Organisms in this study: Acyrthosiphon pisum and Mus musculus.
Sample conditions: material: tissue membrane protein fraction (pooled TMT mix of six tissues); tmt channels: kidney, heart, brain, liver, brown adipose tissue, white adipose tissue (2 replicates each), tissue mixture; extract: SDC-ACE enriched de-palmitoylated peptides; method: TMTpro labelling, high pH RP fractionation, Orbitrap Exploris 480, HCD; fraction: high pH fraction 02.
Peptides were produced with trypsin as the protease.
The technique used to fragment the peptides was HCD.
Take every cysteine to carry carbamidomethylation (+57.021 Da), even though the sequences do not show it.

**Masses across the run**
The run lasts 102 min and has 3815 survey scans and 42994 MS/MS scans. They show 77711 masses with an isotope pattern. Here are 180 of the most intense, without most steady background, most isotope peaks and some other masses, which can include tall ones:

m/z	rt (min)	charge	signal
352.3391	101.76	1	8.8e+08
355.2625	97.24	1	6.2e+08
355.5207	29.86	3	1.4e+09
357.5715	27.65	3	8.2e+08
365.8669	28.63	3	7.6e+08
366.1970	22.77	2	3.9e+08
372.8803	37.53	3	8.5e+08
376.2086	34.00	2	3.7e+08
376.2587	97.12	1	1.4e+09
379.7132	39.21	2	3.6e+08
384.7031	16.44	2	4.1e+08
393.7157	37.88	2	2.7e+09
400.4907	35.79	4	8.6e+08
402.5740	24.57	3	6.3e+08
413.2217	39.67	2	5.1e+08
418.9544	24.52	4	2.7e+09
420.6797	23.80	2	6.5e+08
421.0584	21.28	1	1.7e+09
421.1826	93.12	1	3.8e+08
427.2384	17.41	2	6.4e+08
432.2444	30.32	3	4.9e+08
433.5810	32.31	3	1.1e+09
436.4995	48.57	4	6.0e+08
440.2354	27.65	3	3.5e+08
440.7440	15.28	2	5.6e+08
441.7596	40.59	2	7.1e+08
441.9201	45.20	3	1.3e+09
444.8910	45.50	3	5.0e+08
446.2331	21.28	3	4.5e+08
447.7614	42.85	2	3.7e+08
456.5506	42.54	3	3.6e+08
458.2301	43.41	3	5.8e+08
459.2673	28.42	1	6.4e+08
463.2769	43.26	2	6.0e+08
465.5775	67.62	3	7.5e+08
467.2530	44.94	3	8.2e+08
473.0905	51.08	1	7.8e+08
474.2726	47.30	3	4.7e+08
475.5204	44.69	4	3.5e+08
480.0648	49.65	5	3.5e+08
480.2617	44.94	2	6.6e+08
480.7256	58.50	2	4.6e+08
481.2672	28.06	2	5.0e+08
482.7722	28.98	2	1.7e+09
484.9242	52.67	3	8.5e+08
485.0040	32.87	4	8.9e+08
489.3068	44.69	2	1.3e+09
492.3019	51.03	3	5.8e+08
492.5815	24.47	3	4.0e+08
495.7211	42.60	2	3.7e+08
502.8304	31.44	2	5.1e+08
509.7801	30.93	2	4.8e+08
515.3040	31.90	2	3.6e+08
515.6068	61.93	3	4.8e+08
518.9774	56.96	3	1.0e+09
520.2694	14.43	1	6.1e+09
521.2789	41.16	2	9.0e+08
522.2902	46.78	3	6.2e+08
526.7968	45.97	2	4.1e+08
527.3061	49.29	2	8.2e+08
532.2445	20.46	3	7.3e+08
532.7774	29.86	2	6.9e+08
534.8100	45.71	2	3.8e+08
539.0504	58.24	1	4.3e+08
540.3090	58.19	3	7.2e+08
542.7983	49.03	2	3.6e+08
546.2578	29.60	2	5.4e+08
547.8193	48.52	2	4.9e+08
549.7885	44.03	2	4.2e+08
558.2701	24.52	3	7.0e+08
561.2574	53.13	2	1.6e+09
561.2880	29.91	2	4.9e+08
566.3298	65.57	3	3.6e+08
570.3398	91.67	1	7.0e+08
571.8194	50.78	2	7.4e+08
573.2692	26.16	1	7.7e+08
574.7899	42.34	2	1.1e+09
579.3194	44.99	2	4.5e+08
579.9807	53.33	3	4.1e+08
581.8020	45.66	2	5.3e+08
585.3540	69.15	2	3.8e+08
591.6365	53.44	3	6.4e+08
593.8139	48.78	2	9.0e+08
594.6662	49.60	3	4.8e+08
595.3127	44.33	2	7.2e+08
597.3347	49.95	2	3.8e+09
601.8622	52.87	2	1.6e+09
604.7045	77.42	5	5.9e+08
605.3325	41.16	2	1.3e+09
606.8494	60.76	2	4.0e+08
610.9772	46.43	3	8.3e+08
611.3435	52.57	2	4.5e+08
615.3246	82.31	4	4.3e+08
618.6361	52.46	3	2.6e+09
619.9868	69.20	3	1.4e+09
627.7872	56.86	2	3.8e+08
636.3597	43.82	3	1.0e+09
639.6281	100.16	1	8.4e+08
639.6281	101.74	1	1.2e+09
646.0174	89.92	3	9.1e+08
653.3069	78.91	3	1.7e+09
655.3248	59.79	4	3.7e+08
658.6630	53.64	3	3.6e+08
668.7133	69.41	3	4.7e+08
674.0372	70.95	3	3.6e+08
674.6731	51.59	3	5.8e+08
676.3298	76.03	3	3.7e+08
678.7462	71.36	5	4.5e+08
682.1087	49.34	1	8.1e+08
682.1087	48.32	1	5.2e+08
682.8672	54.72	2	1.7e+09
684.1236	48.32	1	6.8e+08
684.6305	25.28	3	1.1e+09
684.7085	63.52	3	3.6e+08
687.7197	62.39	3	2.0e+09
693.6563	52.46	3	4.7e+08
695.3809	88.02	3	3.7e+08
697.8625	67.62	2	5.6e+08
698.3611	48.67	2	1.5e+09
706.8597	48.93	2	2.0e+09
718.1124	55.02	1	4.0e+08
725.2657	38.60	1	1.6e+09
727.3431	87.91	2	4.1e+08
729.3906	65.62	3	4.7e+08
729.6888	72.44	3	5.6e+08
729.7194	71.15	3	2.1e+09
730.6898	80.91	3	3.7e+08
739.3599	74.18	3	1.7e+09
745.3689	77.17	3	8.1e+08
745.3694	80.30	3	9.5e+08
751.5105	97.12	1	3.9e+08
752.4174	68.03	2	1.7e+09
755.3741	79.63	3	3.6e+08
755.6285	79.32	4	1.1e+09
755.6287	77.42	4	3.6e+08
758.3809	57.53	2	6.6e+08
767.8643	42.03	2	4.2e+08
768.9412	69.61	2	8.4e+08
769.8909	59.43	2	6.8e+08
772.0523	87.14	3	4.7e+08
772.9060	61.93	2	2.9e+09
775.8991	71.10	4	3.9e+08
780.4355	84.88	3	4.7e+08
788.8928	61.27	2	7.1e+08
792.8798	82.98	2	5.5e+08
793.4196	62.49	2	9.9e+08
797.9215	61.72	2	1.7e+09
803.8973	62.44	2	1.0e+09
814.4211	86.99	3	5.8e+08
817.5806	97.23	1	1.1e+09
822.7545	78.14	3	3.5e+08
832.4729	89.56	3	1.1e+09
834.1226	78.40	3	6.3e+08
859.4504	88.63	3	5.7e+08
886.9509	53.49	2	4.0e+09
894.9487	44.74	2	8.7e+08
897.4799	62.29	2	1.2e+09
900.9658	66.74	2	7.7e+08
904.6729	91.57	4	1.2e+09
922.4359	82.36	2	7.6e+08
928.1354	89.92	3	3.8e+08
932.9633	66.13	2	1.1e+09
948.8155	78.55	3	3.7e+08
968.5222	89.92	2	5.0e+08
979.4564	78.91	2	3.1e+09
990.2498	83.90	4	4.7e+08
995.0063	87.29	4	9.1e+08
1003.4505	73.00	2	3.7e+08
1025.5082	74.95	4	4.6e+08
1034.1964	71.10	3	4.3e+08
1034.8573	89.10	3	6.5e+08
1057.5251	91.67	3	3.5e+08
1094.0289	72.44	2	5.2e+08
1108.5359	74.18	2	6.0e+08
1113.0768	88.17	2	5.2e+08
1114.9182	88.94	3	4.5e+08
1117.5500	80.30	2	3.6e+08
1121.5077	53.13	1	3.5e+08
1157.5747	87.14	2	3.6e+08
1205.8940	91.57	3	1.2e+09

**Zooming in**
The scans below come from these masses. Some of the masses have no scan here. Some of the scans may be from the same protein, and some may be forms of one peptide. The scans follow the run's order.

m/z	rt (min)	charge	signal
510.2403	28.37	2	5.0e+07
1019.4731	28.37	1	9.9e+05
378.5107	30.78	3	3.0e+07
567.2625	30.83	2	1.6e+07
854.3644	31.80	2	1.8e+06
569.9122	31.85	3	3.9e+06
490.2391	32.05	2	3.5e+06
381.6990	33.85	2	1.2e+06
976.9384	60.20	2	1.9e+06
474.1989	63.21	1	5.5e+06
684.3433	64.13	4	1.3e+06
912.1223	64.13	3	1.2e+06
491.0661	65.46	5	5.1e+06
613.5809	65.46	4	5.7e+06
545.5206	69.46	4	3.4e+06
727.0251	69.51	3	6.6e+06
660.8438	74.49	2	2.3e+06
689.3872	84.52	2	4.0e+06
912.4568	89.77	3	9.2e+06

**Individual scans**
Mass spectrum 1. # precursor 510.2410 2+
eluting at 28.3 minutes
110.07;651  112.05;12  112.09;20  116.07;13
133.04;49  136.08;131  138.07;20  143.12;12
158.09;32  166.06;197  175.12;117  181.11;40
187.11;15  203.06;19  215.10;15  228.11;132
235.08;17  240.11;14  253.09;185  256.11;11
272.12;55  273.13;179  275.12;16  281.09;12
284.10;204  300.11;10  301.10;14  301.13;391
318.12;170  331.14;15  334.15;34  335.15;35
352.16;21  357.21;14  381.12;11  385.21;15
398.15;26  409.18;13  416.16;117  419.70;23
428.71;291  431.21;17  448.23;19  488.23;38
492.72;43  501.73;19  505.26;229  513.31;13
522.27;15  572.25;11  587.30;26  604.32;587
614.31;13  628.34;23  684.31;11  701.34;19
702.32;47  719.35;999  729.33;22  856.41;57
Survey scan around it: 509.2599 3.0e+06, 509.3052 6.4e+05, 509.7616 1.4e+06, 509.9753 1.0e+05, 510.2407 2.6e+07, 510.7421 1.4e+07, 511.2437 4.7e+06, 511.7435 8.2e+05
Hits:
#1 YHDVGICR - high
Source protein: Succinate dehydrogenase [ubiquinone] cytochrome b small subunit, mitochondrial (Sdhd, Q9CXV1)
Fragment assignments:
110.07,H immonium
112.09,R-NH3 immonium
133.04,C(cam) immonium
136.08,Y immonium
158.09,y_1-NH3
175.12,y_1
187.11,int(DV-CO)
215.10,int(DV)
253.09,int(HD)
272.12,int(DVG)
273.13,a_2
301.13,b_2
318.12,y_2-NH3
331.14,int(GIC)
335.15,y_2
352.16,int(HDV)
385.21,int(DVGI)
398.15,b_3-H2O
409.18,int(HDVG)
416.16,b_3
419.70,y_7-H2O 2+
428.71,y_7 2+
431.21,y_3-NH3
448.23,y_3
488.23,y_4-NH3
501.73,precursor-NH3 2+
505.26,y_4
572.25,b_5
587.30,y_5-NH3
604.32,y_5
701.34,y_6-H2O
702.32,y_6-NH3
719.35,y_6
856.41,y_7

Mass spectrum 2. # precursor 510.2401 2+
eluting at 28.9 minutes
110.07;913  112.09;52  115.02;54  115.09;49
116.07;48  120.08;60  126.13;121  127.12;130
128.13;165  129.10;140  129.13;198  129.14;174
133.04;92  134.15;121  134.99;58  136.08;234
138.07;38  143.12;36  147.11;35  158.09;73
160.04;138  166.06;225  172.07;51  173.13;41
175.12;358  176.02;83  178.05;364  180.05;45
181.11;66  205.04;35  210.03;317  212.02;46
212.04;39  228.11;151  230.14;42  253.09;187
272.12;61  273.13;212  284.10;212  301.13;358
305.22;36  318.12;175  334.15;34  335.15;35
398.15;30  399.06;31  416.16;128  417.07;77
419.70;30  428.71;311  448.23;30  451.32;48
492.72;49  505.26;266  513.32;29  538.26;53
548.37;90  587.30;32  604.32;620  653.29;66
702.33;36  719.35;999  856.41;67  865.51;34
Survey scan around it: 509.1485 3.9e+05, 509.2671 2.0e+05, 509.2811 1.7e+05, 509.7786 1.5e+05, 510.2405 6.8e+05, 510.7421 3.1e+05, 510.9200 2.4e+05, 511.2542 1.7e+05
The same precursor as scan 1. The peaks in common include that scan's y_1, y_2, y_3, y_4, y_5, y_6, y_7 and y_7 2+.
Hits:
#1 YHDVGICR - high
Source protein: Succinate dehydrogenase [ubiquinone] cytochrome b small subunit, mitochondrial (Sdhd, Q9CXV1)
Fragment assignments:
110.07,H immonium
112.09,R-NH3 immonium
133.04,C(cam) immonium
136.08,Y immonium
158.09,y_1-NH3
175.12,y_1
253.09,int(HD)
272.12,int(DVG)
273.13,a_2
301.13,b_2
318.12,y_2-NH3
335.15,y_2
398.15,b_3-H2O
416.16,b_3
419.70,y_7-H2O 2+
428.71,y_7 2+
448.23,y_3
505.26,y_4
587.30,y_5-NH3
604.32,y_5
702.33,y_6-NH3
719.35,y_6
856.41,y_7

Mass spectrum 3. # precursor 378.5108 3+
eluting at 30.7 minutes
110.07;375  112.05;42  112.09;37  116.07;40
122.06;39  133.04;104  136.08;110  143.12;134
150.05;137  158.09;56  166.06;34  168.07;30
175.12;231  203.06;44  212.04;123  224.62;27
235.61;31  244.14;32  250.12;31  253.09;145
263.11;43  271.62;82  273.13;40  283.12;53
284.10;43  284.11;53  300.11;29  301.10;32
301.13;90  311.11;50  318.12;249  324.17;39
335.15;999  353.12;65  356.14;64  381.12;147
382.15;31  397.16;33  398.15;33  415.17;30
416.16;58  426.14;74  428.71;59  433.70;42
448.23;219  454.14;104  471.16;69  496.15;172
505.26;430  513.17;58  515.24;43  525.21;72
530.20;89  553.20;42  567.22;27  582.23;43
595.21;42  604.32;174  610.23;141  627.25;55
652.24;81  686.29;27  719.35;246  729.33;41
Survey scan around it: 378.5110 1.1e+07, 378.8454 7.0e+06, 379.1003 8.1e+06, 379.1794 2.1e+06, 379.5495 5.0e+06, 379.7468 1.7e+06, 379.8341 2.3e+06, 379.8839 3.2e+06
Relative to scan 1, this peptide measures about 114.04 Da heavier. The peaks in common include scan 1's y_1, y_2, y_3, y_4, y_5, y_6 and y_7 2+. Moved by the same mass: scan 1's b_2 to 415.17 (b_3 here), b_3 to 530.20 (b_4 here), b_5 to 686.29 (b_6 here).
Hits:
#1 NYHDVGICR - high
Source protein: Succinate dehydrogenase [ubiquinone] cytochrome b small subunit, mitochondrial (Sdhd, Q9CXV1)
Fragment assignments:
110.07,H immonium
112.09,R-NH3 immonium
133.04,C(cam) immonium
136.08,Y immonium
158.09,y_1-NH3
175.12,y_1
224.62,y_3 2+
250.12,a_2
253.09,int(HD)
273.13,int(YH-CO)
301.13,int(YH)
318.12,y_2-NH3
335.15,y_2
397.16,b_3-H2O
398.15,b_3-NH3
415.17,b_3
416.16,int(YHD)
428.71,y_7 2+
448.23,y_3
505.26,y_4
513.17,b_4-NH3
530.20,b_4
604.32,y_5
686.29,b_6
719.35,y_6

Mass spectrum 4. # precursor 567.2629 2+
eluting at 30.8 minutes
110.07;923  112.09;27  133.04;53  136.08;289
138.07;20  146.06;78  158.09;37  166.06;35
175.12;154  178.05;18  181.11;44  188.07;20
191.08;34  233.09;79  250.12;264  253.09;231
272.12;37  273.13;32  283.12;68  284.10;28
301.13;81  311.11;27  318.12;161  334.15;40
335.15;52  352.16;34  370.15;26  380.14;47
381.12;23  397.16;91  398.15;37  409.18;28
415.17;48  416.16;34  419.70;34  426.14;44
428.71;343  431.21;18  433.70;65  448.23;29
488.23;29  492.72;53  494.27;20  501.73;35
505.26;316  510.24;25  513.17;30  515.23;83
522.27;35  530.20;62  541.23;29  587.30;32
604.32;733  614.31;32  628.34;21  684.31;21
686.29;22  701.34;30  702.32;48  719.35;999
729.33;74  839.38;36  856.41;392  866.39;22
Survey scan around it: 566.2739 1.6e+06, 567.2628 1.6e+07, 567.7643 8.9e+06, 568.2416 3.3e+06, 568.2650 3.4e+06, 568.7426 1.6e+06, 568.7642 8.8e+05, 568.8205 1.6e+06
The same neutral mass as scan 3, at another charge and at about the same time. The peaks in common include that scan's b_6, y_1, y_2, y_3, y_4, y_5, y_6 and y_7 2+.
Hits:
#1 NYHDVGICR - high
Source protein: Succinate dehydrogenase [ubiquinone] cytochrome b small subunit, mitochondrial (Sdhd, Q9CXV1)
Fragment assignments:
110.07,H immonium
112.09,R-NH3 immonium
133.04,C(cam) immonium
136.08,Y immonium
158.09,y_1-NH3
175.12,y_1
250.12,a_2
253.09,int(HD)
272.12,int(DVG)
273.13,int(YH-CO)
301.13,int(YH)
318.12,y_2-NH3
335.15,y_2
352.16,int(HDV)
397.16,b_3-H2O
398.15,b_3-NH3
409.18,int(HDVG)
415.17,b_3
416.16,int(YHD)
419.70,y_7-H2O 2+
428.71,y_7 2+
431.21,y_3-NH3
448.23,y_3
488.23,y_4-NH3
501.73,y_8-NH3 2+
505.26,y_4
510.24,y_8 2+
513.17,b_4-NH3
530.20,b_4
587.30,y_5-NH3
604.32,y_5
686.29,b_6
701.34,y_6-H2O
702.32,y_6-NH3
719.35,y_6
839.38,y_7-NH3
856.41,y_7

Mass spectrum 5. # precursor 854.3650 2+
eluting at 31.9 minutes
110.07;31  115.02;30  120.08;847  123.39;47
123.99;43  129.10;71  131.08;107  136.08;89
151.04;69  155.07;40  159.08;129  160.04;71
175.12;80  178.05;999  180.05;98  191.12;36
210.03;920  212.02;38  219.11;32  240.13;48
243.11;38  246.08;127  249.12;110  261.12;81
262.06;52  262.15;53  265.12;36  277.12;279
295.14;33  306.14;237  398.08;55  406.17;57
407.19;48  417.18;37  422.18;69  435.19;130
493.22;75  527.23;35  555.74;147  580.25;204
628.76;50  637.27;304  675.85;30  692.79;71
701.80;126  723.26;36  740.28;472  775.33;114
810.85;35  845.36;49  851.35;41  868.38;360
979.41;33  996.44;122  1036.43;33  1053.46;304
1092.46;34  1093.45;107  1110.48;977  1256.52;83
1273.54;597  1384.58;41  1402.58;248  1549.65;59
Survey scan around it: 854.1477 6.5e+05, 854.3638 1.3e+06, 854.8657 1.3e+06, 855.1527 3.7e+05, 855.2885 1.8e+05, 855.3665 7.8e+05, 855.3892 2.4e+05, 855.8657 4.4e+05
Hits:
#1 SAFEYGGQKCSACSR - high
Source protein: Delta-1-pyrroline-5-carboxylate dehydrogenase, mitochondrial (Aldh4a1, Q8CHT0)
Fragment assignments:
120.08,F immonium
131.08,a_2
136.08,Y immonium
159.08,b_2
175.12,y_1
191.12,int(AF-CO)
219.11,int(AF)
243.11,int(GGQ)
249.12,int(FE-CO)
262.15,y_2
277.12,int(FE)
306.14,b_3
406.17,int(YGGQ)
407.19,a_4
417.18,b_4-H2O
422.18,y_3
435.19,b_4
493.22,y_4
527.23,y_9 2+
555.74,y_10 2+
580.25,y_5
628.76,y_11-NH3 2+
637.27,y_11 2+
692.79,y_12-H2O 2+
701.80,y_12 2+
723.26,y_6-NH3
740.28,y_6
775.33,y_13 2+
810.85,y_14 2+
845.36,precursor-H2O 2+
851.35,y_7-NH3
868.38,y_7
979.41,y_8-NH3
996.44,y_8
1036.43,y_9-NH3
1053.46,y_9
1092.46,y_10-H2O
1093.45,y_10-NH3
1110.48,y_10
1256.52,y_11-NH3
1273.54,y_11
1384.58,y_12-H2O
1402.58,y_12
1549.65,y_13

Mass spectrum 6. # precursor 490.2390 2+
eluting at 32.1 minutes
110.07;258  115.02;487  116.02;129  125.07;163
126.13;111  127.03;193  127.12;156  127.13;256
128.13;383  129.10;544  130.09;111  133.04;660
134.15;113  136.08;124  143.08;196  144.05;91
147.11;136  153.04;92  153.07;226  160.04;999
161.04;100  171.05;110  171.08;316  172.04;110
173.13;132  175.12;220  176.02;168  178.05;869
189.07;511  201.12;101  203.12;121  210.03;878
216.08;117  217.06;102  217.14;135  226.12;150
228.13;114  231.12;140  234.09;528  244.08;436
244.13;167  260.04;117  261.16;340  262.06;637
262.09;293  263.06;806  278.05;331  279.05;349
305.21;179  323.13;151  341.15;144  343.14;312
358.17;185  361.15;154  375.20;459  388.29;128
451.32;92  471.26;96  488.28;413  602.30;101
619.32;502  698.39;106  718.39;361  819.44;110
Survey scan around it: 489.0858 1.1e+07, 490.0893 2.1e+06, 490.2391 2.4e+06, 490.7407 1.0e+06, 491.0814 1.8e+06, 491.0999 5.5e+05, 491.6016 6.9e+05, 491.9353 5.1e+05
Hits:
#1 CTVMLNNK - high
Source protein: Platelet endothelial cell adhesion molecule (Pecam1, Q08481)
Fragment assignments:
129.10,y_1-H2O
130.09,y_1-NH3
133.04,a_1
147.11,y_1
234.09,a_2
244.08,b_2-H2O
244.13,y_2-NH3
261.16,y_2
262.09,b_2
343.14,b_3-H2O
358.17,y_3-NH3
361.15,b_3
375.20,y_3
471.26,y_4-NH3
488.28,y_4
602.30,y_5-NH3
619.32,y_5
718.39,y_6
819.44,y_7

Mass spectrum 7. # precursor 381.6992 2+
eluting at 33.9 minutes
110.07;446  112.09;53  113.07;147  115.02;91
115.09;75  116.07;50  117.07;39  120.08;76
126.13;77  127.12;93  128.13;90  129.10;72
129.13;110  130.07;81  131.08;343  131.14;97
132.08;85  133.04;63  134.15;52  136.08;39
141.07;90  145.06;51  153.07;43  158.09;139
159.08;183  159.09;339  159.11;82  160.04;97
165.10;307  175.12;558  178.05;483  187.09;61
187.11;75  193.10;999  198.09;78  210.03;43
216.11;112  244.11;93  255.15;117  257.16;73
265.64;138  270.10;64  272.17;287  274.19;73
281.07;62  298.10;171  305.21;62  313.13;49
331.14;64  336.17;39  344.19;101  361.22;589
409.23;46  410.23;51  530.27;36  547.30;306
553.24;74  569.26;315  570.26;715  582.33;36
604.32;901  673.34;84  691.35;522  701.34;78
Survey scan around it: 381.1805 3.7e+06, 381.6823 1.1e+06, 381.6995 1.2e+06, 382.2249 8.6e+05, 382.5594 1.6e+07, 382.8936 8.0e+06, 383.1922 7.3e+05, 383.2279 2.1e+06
Hits:
#1 ASGWSVR - high
Source protein: Teneurin-4 (Tenm4, Q3UHK6)
Fragment assignments:
112.09,R-NH3 immonium
117.07,int(SG-CO)
131.08,a_2
141.07,b_2-H2O
145.06,int(SG)
158.09,y_1-NH3
159.08,b_2
159.09,W immonium
159.11,int(SV-CO)
175.12,y_1
187.11,int(SV)
198.09,b_3-H2O
216.11,int(GW-CO)
244.11,int(GW)
257.16,y_2-NH3
265.64,y_4-NH3 2+
274.19,y_2
313.13,int(SGW-H2O)
331.14,int(SGW)
344.19,y_3-NH3
361.22,y_3
530.27,y_4-NH3
547.30,y_4
570.26,b_6-H2O
604.32,y_5
673.34,y_6-H2O
691.35,y_6

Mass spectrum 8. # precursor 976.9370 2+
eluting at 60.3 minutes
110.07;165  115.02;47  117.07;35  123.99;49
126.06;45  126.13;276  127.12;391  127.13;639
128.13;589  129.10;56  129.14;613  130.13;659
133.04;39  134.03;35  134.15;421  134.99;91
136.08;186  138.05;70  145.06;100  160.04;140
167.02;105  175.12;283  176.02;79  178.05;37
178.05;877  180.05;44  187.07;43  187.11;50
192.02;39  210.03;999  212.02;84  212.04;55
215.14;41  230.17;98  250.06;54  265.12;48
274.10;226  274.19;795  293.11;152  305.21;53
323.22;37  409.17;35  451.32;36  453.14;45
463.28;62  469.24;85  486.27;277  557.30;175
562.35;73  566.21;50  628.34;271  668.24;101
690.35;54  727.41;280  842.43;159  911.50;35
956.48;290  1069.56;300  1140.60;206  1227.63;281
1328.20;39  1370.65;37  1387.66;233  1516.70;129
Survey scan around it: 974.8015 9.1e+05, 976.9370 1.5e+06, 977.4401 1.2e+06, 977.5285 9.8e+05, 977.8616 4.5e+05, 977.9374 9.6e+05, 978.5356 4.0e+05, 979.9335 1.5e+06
Hits:
#1 SGEYECSALNDVAAPDVR - high
Source protein: Opioid binding protein/cell adhesion molecule-like (Opcml, G5E8G3)
Fragment assignments:
117.07,a_2
133.04,C(cam) immonium
136.08,Y immonium
145.06,b_2
175.12,y_1
274.10,b_3
274.19,y_2
453.14,int(YEC)
469.24,y_4-NH3
486.27,y_4
557.30,y_5
566.21,b_5
628.34,y_6
727.41,y_7
842.43,y_8
956.48,y_9
1069.56,y_10
1140.60,y_11
1227.63,y_12
1370.65,y_13-NH3
1387.66,y_13
1516.70,y_14

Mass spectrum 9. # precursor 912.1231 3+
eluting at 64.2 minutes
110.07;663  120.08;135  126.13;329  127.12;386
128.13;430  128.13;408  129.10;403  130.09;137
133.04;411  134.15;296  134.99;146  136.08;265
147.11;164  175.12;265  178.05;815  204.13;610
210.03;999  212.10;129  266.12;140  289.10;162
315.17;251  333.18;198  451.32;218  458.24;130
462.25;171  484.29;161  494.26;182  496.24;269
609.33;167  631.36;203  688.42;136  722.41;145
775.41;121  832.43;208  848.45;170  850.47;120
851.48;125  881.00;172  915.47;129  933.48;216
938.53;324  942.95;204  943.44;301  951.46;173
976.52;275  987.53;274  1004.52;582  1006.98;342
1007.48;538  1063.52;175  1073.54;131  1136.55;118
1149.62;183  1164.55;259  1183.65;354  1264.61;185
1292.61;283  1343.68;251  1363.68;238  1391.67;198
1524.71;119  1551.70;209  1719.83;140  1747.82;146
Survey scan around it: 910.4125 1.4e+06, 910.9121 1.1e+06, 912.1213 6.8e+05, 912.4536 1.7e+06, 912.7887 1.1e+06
Hits:
#1 VREVFGSGTACQVCPVHQILYEGK - high
Source protein: Branched-chain-amino-acid aminotransferase, mitochondrial (Bcat2, O35855)
Fragment assignments:
110.07,H immonium
120.08,b_2-NH3 2+
129.10,y_1-H2O
130.09,y_1-NH3
133.04,C(cam) immonium
136.08,Y immonium
147.11,y_1
204.13,y_2
266.12,int(HQ)
289.10,int(CQ)
315.17,y_3-H2O
333.18,y_3
458.24,b_9-H2O 2+
462.25,int(PVHQ)
484.29,b_4
494.26,y_8 2+
496.24,y_4
609.33,y_5
631.36,b_5
688.42,int(PVHQIL)
722.41,y_6
775.41,b_7
832.43,b_8
850.47,y_7
851.48,y_7 13C
915.47,b_9-H2O
933.48,b_9
942.95,b_17 2+
943.44,y_16-NH3 2+
976.52,a_10
987.53,y_8
1004.52,b_10
1006.98,b_18 2+
1007.48,b_18 2+ 13C
1063.52,b_19 2+
1136.55,a_11
1164.55,b_11
1183.65,y_10
1264.61,a_12
1292.61,b_12
1343.68,y_11
1363.68,a_13
1391.67,b_13
1551.70,b_14
1719.83,a_16
1747.82,b_16

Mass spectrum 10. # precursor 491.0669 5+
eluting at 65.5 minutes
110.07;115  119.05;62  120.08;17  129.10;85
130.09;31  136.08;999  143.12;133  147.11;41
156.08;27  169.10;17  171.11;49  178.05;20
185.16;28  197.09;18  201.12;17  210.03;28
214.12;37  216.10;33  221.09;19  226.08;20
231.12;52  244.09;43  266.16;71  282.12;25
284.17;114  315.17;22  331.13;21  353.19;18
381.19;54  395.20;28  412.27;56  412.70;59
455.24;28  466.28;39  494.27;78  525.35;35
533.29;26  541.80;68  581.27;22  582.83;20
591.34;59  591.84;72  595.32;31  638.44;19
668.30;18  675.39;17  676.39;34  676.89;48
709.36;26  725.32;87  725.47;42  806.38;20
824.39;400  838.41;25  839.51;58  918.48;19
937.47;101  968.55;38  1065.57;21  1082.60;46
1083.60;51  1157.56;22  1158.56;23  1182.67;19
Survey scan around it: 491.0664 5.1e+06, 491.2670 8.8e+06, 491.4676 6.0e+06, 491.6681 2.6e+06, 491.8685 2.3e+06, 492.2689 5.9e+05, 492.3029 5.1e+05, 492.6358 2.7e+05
Hits:
#1 VGSHITGGDIYGIVNENSLIKHK - high
Source protein: V-type proton ATPase catalytic subunit A (Atp6v1a, P50516)
Fragment assignments:
110.07,H immonium
129.10,a_2
130.09,y_1-NH3
136.08,Y immonium
143.12,int(GI-CO)
147.11,y_1
171.11,int(GI)
201.12,int(SL)
214.12,int(VN)
216.10,int(TGG)
221.09,int(YG)
226.08,int(NE-H2O)
244.09,int(NE)
266.16,y_2-H2O
282.12,int(GSH)
284.17,y_2
315.17,int(NSL)
331.13,int(ENS)
353.19,a_4
381.19,b_4
395.20,int(GSHI)
412.27,y_3
412.70,b_9 2+
466.28,a_5
494.27,b_5
525.35,y_4
533.29,y_9-NH3 2+
541.80,y_9 2+
582.83,y_10-NH3 2+
591.34,y_10 2+
591.84,y_10 2+ 13C
595.32,b_6
638.44,y_5
676.39,y_12 2+
676.89,y_12 2+ 13C
709.36,b_8
725.47,y_6
806.38,b_9-H2O
824.39,b_9
839.51,y_7
937.47,b_10
968.55,y_8
1065.57,y_9-NH3
1082.60,y_9
1083.60,y_9 13C
1157.56,b_12
1158.56,b_12 13C

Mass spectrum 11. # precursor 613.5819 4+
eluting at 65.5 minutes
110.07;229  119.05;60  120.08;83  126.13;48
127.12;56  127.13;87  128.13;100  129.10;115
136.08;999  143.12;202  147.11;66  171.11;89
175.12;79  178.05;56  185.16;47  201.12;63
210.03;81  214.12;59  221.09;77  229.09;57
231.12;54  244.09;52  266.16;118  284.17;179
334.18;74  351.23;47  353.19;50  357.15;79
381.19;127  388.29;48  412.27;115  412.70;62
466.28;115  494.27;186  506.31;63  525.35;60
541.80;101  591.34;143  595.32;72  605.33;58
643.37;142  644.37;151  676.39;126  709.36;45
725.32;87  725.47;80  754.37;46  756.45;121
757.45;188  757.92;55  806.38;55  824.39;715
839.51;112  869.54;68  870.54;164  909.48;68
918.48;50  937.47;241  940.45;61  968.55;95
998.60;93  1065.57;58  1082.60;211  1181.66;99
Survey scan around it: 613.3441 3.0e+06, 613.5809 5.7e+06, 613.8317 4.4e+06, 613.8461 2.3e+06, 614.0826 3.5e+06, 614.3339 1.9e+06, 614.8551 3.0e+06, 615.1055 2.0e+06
Same neutral mass as scan 10, in a different charge state and at about the same time. The peaks in common include that scan's y_4, y_6, y_7, y_8, y_9, y_9 2+, y_10 2+ and y_12 2+.
Hits:
#1 VGSHITGGDIYGIVNENSLIKHK - high
Source protein: V-type proton ATPase catalytic subunit A (Atp6v1a, P50516)
Fragment assignments:
110.07,H immonium
129.10,a_2
136.08,Y immonium
143.12,int(GI-CO)
147.11,y_1
171.11,int(GI)
201.12,int(SL)
214.12,int(VN)
221.09,int(YG)
244.09,int(NE)
266.16,y_2-H2O
284.17,y_2
334.18,int(IYG)
353.19,a_4
381.19,b_4
412.27,y_3
412.70,b_9 2+
466.28,a_5
494.27,b_5
525.35,y_4
541.80,y_9 2+
591.34,y_10 2+
595.32,b_6
676.39,y_12 2+
709.36,b_8
725.47,y_6
757.92,y_13 2+
806.38,b_9-H2O
824.39,b_9
839.51,y_7
909.48,a_10
937.47,b_10
968.55,y_8
1065.57,y_9-NH3
1082.60,y_9
1181.66,y_10

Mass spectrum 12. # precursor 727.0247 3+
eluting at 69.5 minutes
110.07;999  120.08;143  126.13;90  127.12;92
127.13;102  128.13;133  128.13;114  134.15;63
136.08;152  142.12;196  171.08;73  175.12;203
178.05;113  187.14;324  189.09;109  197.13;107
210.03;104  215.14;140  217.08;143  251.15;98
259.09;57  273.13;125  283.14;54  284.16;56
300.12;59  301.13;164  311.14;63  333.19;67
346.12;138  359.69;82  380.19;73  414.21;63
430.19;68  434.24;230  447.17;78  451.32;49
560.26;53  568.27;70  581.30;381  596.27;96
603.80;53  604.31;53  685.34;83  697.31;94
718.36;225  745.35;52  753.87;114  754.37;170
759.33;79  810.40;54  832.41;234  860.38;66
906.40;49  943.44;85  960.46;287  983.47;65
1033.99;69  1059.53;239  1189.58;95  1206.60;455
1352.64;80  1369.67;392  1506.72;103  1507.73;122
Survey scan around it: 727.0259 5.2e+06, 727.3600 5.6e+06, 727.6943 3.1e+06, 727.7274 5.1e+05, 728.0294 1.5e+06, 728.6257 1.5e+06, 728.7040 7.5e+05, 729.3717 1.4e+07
Hits:
#1 ITSEELHYFVQNHFTSAR - high
Source protein: Cytochrome b-c1 complex subunit 2, mitochondrial (Uqcrc2, Q9DB77)
Fragment assignments:
110.07,H immonium
120.08,F immonium
136.08,Y immonium
171.08,int(TS-H2O)
175.12,y_1
187.14,a_2
189.09,int(TS)
197.13,b_2-H2O
215.14,b_2
217.08,int(SE)
251.15,int(LH)
259.09,int(EE)
273.13,int(HY-CO)
283.14,int(YF-CO)
284.16,b_3-H2O
301.13,int(HY)
311.14,int(YF)
333.19,y_3
346.12,int(SEE)
359.69,y_6 2+
380.19,int(ELH)
414.21,int(LHY)
434.24,y_4
447.17,int(TSEE)
560.26,b_5
581.30,y_5
603.80,y_10 2+
604.31,y_10 2+ 13C
685.34,y_11 2+
718.36,y_6
745.35,y_12-NH3 2+
753.87,y_12 2+
754.37,y_12 2+ 13C
810.40,b_7
832.41,y_7
943.44,y_8-NH3
960.46,y_8
1059.53,y_9
1189.58,y_10-NH3
1206.60,y_10
1352.64,y_11-NH3
1369.67,y_11
1506.72,y_12
1507.73,y_12 13C

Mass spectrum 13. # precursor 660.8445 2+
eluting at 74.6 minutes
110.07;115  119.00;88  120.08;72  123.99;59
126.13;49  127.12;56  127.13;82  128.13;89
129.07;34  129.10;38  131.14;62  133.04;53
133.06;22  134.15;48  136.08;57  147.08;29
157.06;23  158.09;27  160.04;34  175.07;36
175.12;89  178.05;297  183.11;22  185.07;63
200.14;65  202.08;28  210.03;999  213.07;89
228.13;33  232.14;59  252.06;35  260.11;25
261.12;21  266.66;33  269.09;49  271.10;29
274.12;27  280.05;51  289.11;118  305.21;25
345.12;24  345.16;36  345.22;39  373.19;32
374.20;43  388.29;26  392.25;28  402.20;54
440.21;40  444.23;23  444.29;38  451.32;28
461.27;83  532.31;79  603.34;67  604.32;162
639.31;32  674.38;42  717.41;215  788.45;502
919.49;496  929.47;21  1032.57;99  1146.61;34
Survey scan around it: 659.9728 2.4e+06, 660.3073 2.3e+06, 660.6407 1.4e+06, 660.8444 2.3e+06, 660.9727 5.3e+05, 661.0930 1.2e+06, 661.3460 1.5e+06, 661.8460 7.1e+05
Hits:
#1 SSNLMAICVLGR - high
Source protein: Insulin-degrading enzyme (Ide, Q9JHR7)
Fragment assignments:
133.04,C(cam) immonium
147.08,a_2
157.06,b_2-H2O
158.09,y_1-NH3
175.07,b_2
175.12,y_1
232.14,y_2
261.12,a_3
271.10,b_3-H2O
289.11,b_3
345.16,int(AIC)
345.22,y_3
373.19,int(ICV)
374.20,a_4
402.20,b_4
444.23,int(AICV)
444.29,y_4
604.32,y_5
717.41,y_6
788.45,y_7
919.49,y_8
1032.57,y_9
1146.61,y_10

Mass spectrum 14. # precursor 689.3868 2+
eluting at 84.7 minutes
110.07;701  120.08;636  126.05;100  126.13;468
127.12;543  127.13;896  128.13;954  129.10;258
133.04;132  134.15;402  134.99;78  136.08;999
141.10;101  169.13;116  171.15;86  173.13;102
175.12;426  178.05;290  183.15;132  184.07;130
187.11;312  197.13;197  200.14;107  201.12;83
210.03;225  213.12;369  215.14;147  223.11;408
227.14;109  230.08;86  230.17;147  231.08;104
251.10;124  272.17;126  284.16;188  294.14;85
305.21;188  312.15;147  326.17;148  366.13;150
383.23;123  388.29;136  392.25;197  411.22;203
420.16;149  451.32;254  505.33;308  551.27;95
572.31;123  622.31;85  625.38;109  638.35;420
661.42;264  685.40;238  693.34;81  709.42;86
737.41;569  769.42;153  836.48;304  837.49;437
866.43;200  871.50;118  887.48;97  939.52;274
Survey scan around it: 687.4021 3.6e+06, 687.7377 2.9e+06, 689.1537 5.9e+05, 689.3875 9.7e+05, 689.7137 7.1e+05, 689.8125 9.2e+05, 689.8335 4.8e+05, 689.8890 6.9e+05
Hits: no confident match

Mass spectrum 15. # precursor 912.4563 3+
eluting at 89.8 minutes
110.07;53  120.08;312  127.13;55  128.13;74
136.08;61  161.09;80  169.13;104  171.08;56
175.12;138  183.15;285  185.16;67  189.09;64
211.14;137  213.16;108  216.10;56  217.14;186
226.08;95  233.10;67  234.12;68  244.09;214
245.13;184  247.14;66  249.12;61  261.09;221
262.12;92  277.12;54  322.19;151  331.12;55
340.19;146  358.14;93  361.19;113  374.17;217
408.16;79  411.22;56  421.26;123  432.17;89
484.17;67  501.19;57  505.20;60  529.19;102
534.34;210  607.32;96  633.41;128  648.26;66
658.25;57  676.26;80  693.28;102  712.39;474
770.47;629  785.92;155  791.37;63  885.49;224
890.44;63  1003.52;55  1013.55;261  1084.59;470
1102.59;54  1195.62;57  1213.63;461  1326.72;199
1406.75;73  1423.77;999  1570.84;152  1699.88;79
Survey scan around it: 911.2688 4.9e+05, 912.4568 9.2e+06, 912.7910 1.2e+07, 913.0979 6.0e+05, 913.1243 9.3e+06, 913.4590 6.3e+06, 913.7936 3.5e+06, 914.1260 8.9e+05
Hits:
#1 TSNENFVLMEFPIEAQDHVLVFR - high
Source protein: Platelet endothelial cell adhesion molecule (Pecam1, Q08481)
Fragment assignments:
110.07,H immonium
120.08,F immonium
161.09,a_2
171.08,b_2-H2O
175.12,y_1
183.15,int(PI-CO)
185.16,int(VL-CO)
189.09,b_2
211.14,int(PI)
213.16,int(VL)
216.10,int(NE-CO)
217.14,int(LM-CO)
226.08,int(NE-H2O)
233.10,int(ME-CO)
234.12,int(NF-CO)
244.09,int(NE)
245.13,int(LM)
247.14,int(FV)
249.12,int(EF-CO)
261.09,int(ME)
262.12,int(NF)
277.12,int(EF)
322.19,y_2
331.12,int(SNE)
340.19,int(PIE)
358.14,int(NEN)
361.19,int(NFV)
374.17,int(LME)
408.16,int(MEF)
411.22,int(PIEA)
421.26,y_3
432.17,b_4
505.20,int(NENF)
529.19,b_5-NH3
534.34,y_4
607.32,y_10 2+
633.41,y_5
676.26,b_6-NH3
693.28,b_6
712.39,y_12 2+
770.47,y_6
785.92,y_13 2+
885.49,y_7
1013.55,y_8
1084.59,y_9
1195.62,y_10-H2O
1213.63,y_10
1326.72,y_11
1406.75,y_12-NH3
1423.77,y_12
1570.84,y_13
1699.88,y_14

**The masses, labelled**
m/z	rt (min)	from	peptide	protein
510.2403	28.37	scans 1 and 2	YHDVGICR	Sdhd
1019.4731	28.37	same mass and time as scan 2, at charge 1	YHDVGICR	Sdhd
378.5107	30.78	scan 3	NYHDVGICR	Sdhd
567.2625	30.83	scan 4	NYHDVGICR	Sdhd
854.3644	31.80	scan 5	SAFEYGGQKCSACSR	Aldh4a1
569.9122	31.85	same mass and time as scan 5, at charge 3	SAFEYGGQKCSACSR	Aldh4a1
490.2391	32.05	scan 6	CTVMLNNK	Pecam1
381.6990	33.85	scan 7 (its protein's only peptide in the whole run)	ASGWSVR	Tenm4 (rests on one peptide)
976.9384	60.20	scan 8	SGEYECSALNDVAAPDVR	Opcml
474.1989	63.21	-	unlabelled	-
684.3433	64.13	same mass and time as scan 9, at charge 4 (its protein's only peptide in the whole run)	VREVFGSGTACQVCPVHQILYEGK	Bcat2 (rests on one peptide)
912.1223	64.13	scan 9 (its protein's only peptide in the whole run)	VREVFGSGTACQVCPVHQILYEGK	Bcat2 (rests on one peptide)
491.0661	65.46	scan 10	VGSHITGGDIYGIVNENSLIKHK	Atp6v1a
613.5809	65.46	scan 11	VGSHITGGDIYGIVNENSLIKHK	Atp6v1a
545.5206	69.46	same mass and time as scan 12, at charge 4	ITSEELHYFVQNHFTSAR	Uqcrc2
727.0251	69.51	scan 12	ITSEELHYFVQNHFTSAR	Uqcrc2
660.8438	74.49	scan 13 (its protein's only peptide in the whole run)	SSNLMAICVLGR	Ide (rests on one peptide)
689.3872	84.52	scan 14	unlabelled	-
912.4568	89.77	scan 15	TSNENFVLMEFPIEAQDHVLVFR	Pecam1

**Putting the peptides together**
- Scans 1, 2, 3 and 4: 2 peptides of Succinate dehydrogenase [ubiquinone] cytochrome b small subunit, mitochondrial (Sdhd, Q9CXV1). These scans cover residues 143-151 of its 159 residues.
- Scans 6 and 15: 2 peptides of Platelet endothelial cell adhesion molecule (Pecam1, Q08481). These scans cover residues 99-106 and 172-194 of its 727 residues.